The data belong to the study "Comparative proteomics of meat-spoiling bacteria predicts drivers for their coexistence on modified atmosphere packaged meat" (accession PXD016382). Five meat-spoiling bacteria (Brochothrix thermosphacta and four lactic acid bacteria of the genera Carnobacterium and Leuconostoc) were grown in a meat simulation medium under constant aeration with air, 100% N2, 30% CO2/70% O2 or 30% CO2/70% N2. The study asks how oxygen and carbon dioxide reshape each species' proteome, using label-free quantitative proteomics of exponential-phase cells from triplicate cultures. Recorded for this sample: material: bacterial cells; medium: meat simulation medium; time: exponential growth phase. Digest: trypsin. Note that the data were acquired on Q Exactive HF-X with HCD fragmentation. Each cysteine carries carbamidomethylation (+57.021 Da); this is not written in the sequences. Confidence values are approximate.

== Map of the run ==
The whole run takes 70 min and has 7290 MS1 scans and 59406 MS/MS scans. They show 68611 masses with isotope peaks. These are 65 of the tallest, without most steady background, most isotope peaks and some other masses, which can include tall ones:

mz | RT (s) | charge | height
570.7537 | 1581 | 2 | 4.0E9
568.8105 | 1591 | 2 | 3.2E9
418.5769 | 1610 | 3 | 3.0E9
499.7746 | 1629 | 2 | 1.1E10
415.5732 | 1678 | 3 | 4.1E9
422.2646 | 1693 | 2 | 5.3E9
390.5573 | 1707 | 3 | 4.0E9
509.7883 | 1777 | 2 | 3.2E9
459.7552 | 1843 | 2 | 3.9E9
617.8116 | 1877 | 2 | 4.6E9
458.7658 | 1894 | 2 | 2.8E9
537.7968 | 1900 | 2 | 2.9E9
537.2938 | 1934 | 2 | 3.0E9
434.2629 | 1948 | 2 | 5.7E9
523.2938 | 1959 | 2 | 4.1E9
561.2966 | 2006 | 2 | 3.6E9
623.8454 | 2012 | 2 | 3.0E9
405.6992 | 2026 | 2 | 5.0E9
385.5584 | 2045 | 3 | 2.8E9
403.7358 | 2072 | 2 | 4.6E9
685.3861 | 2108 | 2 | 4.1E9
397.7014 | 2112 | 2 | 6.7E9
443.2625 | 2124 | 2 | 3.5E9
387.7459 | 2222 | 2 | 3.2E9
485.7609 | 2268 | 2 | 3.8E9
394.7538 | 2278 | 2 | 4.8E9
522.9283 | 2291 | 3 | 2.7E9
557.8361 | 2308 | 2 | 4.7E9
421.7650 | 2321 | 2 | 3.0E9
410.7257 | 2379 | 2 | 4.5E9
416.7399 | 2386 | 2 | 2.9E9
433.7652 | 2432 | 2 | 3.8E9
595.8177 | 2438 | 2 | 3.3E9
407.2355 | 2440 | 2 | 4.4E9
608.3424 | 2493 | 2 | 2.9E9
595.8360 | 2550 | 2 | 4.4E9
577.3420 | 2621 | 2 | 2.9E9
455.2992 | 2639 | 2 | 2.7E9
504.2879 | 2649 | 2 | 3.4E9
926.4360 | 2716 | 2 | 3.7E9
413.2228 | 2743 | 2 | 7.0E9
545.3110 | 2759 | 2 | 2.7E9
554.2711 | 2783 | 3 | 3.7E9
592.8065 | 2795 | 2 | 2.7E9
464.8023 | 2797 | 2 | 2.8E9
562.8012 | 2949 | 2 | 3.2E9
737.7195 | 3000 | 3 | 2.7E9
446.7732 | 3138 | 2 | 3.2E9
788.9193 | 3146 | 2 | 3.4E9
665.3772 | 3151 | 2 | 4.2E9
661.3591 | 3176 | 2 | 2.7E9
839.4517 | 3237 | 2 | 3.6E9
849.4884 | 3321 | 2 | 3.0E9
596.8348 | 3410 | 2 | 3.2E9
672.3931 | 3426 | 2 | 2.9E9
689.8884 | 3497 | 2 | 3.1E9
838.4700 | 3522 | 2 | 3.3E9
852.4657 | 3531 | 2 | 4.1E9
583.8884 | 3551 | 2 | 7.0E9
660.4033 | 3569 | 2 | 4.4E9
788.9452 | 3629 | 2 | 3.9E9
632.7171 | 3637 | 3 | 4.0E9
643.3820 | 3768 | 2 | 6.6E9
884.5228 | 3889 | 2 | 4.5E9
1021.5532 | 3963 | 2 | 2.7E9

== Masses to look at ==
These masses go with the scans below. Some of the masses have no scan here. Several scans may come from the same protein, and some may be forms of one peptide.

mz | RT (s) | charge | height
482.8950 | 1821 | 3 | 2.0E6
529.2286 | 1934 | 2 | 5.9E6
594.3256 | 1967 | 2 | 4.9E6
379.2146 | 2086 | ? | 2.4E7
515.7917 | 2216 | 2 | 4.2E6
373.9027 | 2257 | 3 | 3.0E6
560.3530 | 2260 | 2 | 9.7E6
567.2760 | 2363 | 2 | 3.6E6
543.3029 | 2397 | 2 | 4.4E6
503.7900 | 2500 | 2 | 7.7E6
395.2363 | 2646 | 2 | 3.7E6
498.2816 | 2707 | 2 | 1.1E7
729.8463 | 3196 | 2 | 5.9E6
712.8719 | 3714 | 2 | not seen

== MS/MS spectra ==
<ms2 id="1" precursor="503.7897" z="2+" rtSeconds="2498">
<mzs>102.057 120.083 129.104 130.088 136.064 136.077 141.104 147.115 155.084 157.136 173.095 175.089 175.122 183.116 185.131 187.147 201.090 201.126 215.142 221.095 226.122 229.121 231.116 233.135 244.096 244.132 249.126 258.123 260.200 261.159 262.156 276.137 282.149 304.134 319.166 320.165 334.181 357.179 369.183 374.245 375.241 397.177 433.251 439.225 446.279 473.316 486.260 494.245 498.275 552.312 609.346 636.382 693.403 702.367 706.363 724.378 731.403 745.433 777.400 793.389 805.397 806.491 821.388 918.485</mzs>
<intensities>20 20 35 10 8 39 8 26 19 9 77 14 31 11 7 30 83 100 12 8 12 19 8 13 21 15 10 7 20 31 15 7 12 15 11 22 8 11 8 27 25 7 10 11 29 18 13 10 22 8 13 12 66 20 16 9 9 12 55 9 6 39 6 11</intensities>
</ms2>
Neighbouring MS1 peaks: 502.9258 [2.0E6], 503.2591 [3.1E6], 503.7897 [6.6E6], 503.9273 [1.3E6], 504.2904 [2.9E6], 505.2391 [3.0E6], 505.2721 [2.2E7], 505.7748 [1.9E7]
Assignment: AEIGYVLNK
Match probability: 99%
Alternative assignments: none in contention
From: N-acetyltransferase (ynaD, A0A1D2KWN8)
Assignments:
ion	m/z
imm E	102.057
y(1)-H2O	129.104
y(1)-NH3	130.088
imm Y	136.077
y(1)	147.115
a(2)	173.095
b(2)	201.090
y(2)-NH3	244.132
y(2)	261.159
internal-GYV	320.165
internal-IGY	334.181
y(3)	374.245
internal-IGYV	433.251
y(4)	473.316
y(5)	636.382
y(6)	693.403
y(7)	806.491

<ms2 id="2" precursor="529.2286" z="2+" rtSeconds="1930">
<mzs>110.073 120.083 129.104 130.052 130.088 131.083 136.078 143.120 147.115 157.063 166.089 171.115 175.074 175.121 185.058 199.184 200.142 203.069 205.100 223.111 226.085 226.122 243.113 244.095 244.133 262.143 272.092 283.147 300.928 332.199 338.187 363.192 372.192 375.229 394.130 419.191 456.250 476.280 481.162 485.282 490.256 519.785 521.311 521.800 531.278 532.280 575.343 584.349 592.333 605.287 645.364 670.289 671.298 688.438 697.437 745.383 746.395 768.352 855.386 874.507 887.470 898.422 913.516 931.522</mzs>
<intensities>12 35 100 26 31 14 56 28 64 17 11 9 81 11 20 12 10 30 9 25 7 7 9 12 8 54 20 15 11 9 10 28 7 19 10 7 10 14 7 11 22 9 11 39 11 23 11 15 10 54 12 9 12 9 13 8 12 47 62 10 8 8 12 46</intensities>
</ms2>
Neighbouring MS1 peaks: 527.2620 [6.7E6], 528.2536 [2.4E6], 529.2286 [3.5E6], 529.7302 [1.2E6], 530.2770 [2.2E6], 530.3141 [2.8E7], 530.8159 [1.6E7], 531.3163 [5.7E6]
Assignment: DSSYDDLDK
Match probability: 99%
Alternative assignments: none in contention
From: Elongation factor 3 (CNY62_12545, A0A1D2LU15)
Assignments:
ion	m/z
y(1)-H2O	129.104
y(1)-NH3	130.088
imm Y	136.078
y(1)	147.115
a(2)	175.074
b(2)-H2O	185.058
b(2)	203.069
y(2)-H2O	244.133
y(2)	262.143
b(3)-H2O	272.092
y(3)	375.229
internal-YDD	394.130
y(7)-H2O(2+)	419.191
internal-SYDD	481.162
y(4)	490.256
y(5)	605.287
y(6)	768.352
y(7)	855.386

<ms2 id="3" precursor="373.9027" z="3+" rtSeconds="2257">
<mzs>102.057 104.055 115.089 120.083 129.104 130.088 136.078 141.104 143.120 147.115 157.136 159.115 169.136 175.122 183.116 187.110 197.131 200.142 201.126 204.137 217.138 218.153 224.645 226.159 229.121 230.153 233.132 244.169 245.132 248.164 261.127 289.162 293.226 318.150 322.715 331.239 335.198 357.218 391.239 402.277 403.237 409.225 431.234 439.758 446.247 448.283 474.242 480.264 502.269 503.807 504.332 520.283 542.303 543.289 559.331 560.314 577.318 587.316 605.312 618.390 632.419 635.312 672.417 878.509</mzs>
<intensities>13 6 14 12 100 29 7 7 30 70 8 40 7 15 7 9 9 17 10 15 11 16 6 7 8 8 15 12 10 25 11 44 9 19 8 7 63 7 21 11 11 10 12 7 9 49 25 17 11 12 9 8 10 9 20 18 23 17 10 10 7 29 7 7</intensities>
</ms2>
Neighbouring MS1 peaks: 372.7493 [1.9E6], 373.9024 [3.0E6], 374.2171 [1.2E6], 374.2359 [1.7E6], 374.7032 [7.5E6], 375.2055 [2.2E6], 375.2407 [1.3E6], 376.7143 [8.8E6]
Assignment: IKPYGIISTK
Match probability: 99%
Alternative assignments: none in contention
From: Glycerol uptake operon antiterminator regulatory protein (glpP, A0A2X0QNC3)
Assignments:
ion	m/z
y(1)-H2O	129.104
y(1)-NH3	130.088
imm Y	136.078
y(1)	147.115
y(4)(2+)	224.645
y(2)-H2O	230.153
y(2)	248.164
internal-PYG	318.150
y(3)	335.198
internal-PYGI	431.234
y(8)(2+)	439.758
internal-KPYG	446.247
y(4)	448.283
y(9)(2+)	503.807
b(5)-NH3	542.303
b(5)	559.331
y(6)	618.390
b(6)	672.417
y(8)	878.509

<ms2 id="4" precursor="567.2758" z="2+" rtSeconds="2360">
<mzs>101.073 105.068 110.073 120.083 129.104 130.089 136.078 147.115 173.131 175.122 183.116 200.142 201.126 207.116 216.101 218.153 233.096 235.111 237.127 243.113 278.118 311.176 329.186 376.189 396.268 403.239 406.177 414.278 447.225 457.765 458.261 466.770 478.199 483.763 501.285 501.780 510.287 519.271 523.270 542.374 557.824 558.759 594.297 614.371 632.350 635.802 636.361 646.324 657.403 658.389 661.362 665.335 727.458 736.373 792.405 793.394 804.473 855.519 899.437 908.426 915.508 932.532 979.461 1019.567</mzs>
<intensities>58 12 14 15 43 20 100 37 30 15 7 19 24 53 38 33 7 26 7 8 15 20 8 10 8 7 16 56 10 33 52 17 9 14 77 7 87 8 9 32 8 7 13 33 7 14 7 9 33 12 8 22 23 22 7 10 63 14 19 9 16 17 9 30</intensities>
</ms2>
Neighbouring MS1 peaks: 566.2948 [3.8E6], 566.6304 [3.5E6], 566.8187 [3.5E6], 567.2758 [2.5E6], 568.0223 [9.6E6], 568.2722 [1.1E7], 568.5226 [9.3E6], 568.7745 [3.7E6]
Assignment: AYYAAFANDK
Match probability: 99%
Alternative assignments: none in contention
From: Penicillin-binding transpeptidase domain-containing protein (BTBSAS_150067, A0A1D2KUQ2)
Assignments:
ion	m/z
imm F	120.083
y(1)-H2O	129.104
y(1)-NH3	130.089
imm Y	136.078
y(1)	147.115
a(2)	207.116
b(2)	235.111
y(3)	376.189
y(4)	447.225
precursor-NH3(2+)	558.759
y(5)	594.297
y(6)	665.335
y(7)	736.373
y(8)	899.437
Probable co-eluting peptide: YNQLLPTQR [z=2] - y(1) 175.122, b(2) 278.118, b(3) 406.177, y(4) 501.285, y(5) 614.371, b(5) 632.350, y(6) 727.458, y(7) 855.519

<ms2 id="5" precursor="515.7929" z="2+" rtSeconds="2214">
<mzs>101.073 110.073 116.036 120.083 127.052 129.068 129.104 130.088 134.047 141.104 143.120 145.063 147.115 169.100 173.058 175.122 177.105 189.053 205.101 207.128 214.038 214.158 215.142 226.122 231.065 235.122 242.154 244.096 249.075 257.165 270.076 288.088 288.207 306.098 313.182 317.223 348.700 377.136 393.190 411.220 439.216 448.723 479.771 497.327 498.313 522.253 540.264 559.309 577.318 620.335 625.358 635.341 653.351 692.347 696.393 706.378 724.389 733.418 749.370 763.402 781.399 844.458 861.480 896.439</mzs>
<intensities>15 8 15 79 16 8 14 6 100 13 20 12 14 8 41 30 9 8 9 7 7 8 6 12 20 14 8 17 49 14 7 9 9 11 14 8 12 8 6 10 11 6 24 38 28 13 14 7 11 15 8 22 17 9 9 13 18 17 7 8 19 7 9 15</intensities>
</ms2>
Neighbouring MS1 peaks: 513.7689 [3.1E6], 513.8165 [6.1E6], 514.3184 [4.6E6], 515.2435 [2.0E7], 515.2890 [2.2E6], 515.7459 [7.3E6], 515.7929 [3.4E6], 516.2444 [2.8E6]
Assignment: APQLSTDGLK via the M+1 peak
Match probability: 90%
Alternative assignments: none in contention
From: Penicillin-binding transpeptidase domain-containing protein (BTBSAS_150067, A0A1D2KUQ2)
Assignments:
ion	m/z
imm Q	101.073
y(1)-H2O	129.104
y(1)-NH3	130.088
a(2)	141.104
y(1)	147.115
b(2)	169.100
y(3)	317.223
y(9)(2+)	479.771
y(6)	620.335
y(7)	733.418
y(8)-NH3	844.458
y(8)	861.480

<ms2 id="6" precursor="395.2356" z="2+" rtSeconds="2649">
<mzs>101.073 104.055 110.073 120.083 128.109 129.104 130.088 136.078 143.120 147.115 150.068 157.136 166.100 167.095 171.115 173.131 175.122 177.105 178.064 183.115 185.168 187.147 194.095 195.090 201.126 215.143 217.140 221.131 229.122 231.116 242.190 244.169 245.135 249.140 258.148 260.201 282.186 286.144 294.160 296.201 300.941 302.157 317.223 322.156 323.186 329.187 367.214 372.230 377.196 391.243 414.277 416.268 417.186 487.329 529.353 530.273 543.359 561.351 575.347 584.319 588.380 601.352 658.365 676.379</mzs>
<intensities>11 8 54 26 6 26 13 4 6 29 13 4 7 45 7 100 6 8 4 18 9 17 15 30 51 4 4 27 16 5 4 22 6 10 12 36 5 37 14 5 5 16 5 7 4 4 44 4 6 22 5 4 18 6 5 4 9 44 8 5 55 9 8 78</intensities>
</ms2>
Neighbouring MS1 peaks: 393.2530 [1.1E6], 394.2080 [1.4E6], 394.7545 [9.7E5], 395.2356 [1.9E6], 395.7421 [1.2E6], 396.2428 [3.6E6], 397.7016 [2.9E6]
Assignment: IDGIMLK
Match probability: 99%
Alternative assignments: none in contention
From: ABC transporter permease (CNY62_09915, A0A1D2LNZ6)
Assignments:
ion	m/z
imm M	104.055
y(1)-H2O	129.104
y(1)-NH3	130.088
y(1)	147.115
a(2)	201.126
b(2)	229.122
y(2)-H2O	242.190
a(3)	258.148
y(2)	260.201
b(3)	286.144
internal-GIM	302.157
y(3)	391.243
internal-DGIM	417.186
b(5)	530.273
y(5)	561.351
y(6)-H2O	658.365
y(6)	676.379

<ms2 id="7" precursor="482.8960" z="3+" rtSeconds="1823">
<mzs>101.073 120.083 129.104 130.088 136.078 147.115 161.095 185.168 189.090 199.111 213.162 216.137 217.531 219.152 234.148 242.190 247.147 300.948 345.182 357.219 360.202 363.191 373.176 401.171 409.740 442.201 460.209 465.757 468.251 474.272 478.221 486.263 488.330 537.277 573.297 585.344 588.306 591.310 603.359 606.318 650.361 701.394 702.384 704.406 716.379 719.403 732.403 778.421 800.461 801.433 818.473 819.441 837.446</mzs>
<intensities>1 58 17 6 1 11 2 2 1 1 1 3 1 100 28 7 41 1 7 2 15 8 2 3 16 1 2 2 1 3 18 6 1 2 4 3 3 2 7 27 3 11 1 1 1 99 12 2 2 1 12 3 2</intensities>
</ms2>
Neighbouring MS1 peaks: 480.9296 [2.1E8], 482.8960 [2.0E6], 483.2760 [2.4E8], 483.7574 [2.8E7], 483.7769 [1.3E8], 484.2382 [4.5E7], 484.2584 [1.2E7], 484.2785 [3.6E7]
Assignment: (ac)-M(ox)NYNFIKTDDK
Match probability: 75%
Alternative assignments: other, 25%
From: Uncharacterized protein (RAK27_14385, A0AAW9K9L3, Carnobacterium maltaromaticum), if the peptide is right
Assignments:
ion	m/z
imm F	120.083
y(1)-H2O	129.104
y(1)-NH3	130.088
imm Y	136.078
y(1)	147.115
y(3)(2+)	189.090
internal-IK	242.190
internal-KTD	345.182
y(6)(2+)	360.202
y(4)-H2O	460.209
y(4)	478.221
y(5)-H2O	588.306
y(5)	606.318
y(6)-H2O	701.394
y(6)	719.403
Probable co-eluting peptide: FVLKDESK [z=2] - y(2) 234.148, b(2) 247.147, y(3) 363.191, b(4) 488.330, b(5) 603.359, b(6) 732.403, y(7) 818.473, b(7) 819.441

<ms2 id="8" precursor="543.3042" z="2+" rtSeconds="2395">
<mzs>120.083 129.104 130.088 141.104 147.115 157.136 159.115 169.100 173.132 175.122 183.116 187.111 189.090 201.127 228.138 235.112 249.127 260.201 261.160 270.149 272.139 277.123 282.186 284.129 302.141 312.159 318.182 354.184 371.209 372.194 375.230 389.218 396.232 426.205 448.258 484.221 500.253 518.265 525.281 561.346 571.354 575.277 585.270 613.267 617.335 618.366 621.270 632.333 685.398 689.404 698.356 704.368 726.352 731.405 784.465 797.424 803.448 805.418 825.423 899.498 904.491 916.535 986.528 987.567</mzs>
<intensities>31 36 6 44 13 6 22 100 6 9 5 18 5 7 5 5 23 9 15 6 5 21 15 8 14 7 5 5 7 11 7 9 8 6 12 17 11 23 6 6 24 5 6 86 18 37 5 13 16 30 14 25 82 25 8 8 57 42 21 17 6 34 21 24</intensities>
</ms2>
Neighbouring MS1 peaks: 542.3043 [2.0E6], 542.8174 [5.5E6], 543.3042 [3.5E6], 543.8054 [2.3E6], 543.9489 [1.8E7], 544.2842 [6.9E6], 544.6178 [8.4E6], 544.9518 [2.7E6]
Assignment: VSDVNPVDLK
Match probability: 99%
Alternative assignments: none in contention
From: Penicillin-binding transpeptidase domain-containing protein (BTBSAS_150067, A0A1D2KUQ2)
Assignments:
ion	m/z
y(1)-H2O	129.104
y(1)-NH3	130.088
y(1)	147.115
a(2)	159.115
b(2)-H2O	169.100
b(2)	187.111
y(2)	260.201
b(3)-H2O	284.129
b(3)	302.141
internal-PVD	312.159
y(3)	375.230
internal-DVNP	426.205
y(5)	571.354
y(6)	685.398
y(7)	784.465
y(8)	899.498
y(9)	986.528

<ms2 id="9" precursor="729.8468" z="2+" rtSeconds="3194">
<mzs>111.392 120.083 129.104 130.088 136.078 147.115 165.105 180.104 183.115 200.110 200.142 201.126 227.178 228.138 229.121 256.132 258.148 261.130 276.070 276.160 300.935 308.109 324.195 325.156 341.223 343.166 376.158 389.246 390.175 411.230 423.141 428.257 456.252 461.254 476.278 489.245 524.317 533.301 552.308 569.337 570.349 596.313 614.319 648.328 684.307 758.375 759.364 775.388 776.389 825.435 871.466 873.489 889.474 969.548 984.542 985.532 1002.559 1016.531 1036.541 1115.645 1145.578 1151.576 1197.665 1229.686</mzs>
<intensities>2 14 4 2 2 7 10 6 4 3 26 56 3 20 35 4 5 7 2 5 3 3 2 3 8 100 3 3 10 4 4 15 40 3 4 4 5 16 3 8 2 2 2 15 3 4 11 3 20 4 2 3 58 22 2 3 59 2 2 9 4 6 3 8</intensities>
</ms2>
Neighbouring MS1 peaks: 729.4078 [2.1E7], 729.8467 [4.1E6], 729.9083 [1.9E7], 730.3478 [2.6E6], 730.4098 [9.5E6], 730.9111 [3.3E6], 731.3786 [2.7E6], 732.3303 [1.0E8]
Assignment: FCDYSYYSILK
Match probability: 90%
Alternative assignments: none in contention
From: N-acetyltransferase (ynaD, A0A1D2KWN8)
Assignments:
ion	m/z
imm F	120.083
y(1)-H2O	129.104
y(1)-NH3	130.088
imm Y	136.078
y(1)	147.115
b(2)	308.109
b(3)	423.141
y(7)	873.489
y(8)	1036.541
y(9)	1151.576
Probable co-eluting peptide: DINIILQDGSIEK [z=2] - b(2) 229.121, y(2) 276.160, b(3) 343.166, y(3) 389.246, b(4) 456.252, y(4) 476.278, y(5) 533.301, b(5) 569.337, y(6) 648.328, y(7) 776.389, y(8) 889.474, y(9) 1002.559, y(10) 1115.645, y(11) 1229.686

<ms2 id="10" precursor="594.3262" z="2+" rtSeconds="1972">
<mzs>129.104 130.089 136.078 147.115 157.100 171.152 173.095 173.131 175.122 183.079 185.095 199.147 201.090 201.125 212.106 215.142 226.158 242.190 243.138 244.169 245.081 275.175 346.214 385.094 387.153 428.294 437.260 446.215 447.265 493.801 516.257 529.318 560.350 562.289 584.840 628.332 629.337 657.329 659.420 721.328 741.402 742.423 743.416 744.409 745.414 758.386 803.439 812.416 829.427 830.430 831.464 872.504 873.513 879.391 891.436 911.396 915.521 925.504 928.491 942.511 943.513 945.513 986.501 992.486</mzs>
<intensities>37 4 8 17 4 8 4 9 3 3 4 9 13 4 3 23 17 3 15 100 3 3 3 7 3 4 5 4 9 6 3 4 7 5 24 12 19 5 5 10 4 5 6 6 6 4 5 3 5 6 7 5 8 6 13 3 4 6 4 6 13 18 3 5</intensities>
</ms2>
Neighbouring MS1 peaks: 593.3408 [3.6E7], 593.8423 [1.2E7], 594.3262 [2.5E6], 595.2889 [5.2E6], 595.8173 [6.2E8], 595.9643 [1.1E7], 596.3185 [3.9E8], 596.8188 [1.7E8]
Assignment: LENGDVITAQK
Match probability: 99%
Alternative assignments: none in contention
From: Phosphotransferase (BTBSAS_100028, A0A1D2KV45)
Assignments:
ion	m/z
y(1)-H2O	129.104
y(1)-NH3	130.089
y(1)	147.115
a(2)	215.142
b(2)	243.138
y(2)	275.175
y(3)	346.214
y(4)	447.265
y(5)	560.350
y(6)	659.420
y(8)	831.464
y(9)-NH3	928.491
y(9)	945.513

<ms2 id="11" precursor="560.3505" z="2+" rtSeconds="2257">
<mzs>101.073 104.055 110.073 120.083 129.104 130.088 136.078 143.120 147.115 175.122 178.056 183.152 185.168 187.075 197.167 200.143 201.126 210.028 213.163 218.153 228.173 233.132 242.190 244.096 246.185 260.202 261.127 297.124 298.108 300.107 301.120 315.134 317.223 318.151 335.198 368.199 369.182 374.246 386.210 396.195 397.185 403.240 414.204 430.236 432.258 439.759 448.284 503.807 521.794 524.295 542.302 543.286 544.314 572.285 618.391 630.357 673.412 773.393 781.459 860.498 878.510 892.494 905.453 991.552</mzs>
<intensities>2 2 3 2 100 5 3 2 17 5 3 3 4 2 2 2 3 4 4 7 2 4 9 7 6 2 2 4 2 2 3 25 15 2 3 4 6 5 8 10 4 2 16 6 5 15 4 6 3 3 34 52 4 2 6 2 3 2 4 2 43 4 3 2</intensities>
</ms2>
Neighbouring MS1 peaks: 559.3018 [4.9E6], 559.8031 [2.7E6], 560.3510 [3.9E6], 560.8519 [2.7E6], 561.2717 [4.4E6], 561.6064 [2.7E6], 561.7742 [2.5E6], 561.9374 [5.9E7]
Same neutral mass as scan 3, at another charge and at about the same time. Recurring here: scan 3's y(1), y(3), y(4), y(6), y(8), y(8)(2+) and y(9)(2+).
Assignment: IKPYGIISTK
Match probability: 99%
Alternative assignments: none in contention
From: Glycerol uptake operon antiterminator regulatory protein (glpP, A0A2X0QNC3)
Assignments:
ion	m/z
y(1)-H2O	129.104
y(1)-NH3	130.088
imm Y	136.078
y(1)	147.115
b(2)	242.190
internal-PYG	318.151
y(3)	335.198
y(8)(2+)	439.759
y(4)	448.284
y(9)(2+)	503.807
b(5)-NH3	542.302
y(6)	618.391
y(7)	781.459
y(8)-H2O	860.498
y(8)	878.510

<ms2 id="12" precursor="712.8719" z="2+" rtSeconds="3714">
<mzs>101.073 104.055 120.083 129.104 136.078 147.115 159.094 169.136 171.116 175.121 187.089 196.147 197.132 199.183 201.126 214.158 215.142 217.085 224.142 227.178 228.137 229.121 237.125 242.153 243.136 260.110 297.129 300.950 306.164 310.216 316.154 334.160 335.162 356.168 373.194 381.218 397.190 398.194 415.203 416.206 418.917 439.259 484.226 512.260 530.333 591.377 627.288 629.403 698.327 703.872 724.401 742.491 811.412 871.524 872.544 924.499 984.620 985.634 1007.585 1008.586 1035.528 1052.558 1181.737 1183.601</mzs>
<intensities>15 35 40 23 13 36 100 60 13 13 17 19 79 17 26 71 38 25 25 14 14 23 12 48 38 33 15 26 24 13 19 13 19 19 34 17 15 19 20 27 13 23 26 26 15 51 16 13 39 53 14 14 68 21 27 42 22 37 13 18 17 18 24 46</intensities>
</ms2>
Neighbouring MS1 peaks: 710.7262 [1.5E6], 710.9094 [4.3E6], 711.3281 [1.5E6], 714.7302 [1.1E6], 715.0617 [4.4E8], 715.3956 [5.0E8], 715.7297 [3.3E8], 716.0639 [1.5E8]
Assignment: QIMQIIADMSFK
Match probability: 90%
Alternative assignments: none in contention
From: Putative metal-dependent HD phosphohydrolase (BTBSAS_20056, A0A2X0QCG2)
Assignments:
ion	m/z
a(1)	101.073
imm M	104.055
imm F	120.083
y(1)-H2O	129.104
y(1)	147.115
a(2)	214.158
b(2)-H2O	224.142
b(2)	242.153
b(3)-NH3	356.168
b(3)	373.194
y(3)	381.218
b(4)-NH3	484.226
y(4)	512.260
y(5)	627.288
y(6)	698.327
precursor-H2O(2+)	703.872
y(7)	811.412
y(8)	924.499
y(9)-NH3	1035.528
y(9)	1052.558
y(10)	1183.601
Probable co-eluting peptide: IEPVIEIVALAQK [z=2] - b(2) 243.136, b(4) 439.259, y(5) 530.333, y(6) 629.403, y(7) 742.491, y(9) 984.620

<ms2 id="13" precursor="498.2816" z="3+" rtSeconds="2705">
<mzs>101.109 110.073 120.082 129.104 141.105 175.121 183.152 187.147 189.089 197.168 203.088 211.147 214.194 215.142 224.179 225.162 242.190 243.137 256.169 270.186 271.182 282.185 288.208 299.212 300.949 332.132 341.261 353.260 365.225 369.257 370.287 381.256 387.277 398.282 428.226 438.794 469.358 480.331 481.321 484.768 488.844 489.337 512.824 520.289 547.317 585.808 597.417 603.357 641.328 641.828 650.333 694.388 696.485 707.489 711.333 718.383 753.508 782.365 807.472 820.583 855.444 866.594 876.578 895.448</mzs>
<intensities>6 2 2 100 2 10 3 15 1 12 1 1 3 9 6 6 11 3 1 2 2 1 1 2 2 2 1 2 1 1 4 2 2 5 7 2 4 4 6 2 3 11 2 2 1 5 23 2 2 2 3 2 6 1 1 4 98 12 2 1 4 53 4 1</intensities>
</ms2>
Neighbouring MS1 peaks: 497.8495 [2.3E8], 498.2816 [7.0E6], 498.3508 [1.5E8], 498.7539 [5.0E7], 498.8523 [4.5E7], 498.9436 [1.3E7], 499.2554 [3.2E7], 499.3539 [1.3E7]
Assignment: no peptide assigned

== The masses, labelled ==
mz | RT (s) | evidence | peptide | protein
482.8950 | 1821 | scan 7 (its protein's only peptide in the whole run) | (ac)-M(ox)NYNFIKTDDK (uncertain) | Uncharacterized protein (A0AAW9K9L3), if the peptide is right (rests on one peptide)
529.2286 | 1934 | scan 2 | DSSYDDLDK | Elongation factor 3 (A0A1D2LU15)
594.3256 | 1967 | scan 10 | LENGDVITAQK | Phosphotransferase (A0A1D2KV45)
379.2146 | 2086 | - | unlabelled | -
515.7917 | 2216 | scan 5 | APQLSTDGLK via the M+1 peak | Penicillin-binding transpeptidase domain-containing protein (A0A1D2KUQ2)
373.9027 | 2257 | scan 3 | IKPYGIISTK | glpP
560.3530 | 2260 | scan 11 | IKPYGIISTK | glpP
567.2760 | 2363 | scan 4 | AYYAAFANDK | Penicillin-binding transpeptidase domain-containing protein (A0A1D2KUQ2)
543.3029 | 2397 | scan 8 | VSDVNPVDLK | Penicillin-binding transpeptidase domain-containing protein (A0A1D2KUQ2)
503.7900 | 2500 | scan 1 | AEIGYVLNK | ynaD
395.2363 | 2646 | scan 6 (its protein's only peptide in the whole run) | IDGIMLK | ABC transporter permease (A0A1D2LNZ6) (rests on one peptide)
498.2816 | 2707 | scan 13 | unlabelled | -
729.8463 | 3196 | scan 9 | FCDYSYYSILK | ynaD
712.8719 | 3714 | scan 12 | QIMQIIADMSFK | Putative metal-dependent HD phosphohydrolase (A0A2X0QCG2)

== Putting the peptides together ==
- Scans 1 and 9: 2 peptides of N-acetyltransferase (ynaD, A0A1D2KWN8). These scans cover residues 100-108 and 172-182 of its 186 residues.
- Scans 4, 5 and 8: 3 peptides of Penicillin-binding transpeptidase domain-containing protein (BTBSAS_150067, A0A1D2KUQ2). These scans cover residues 281-290, 392-401 and 445-454 of its 604 residues.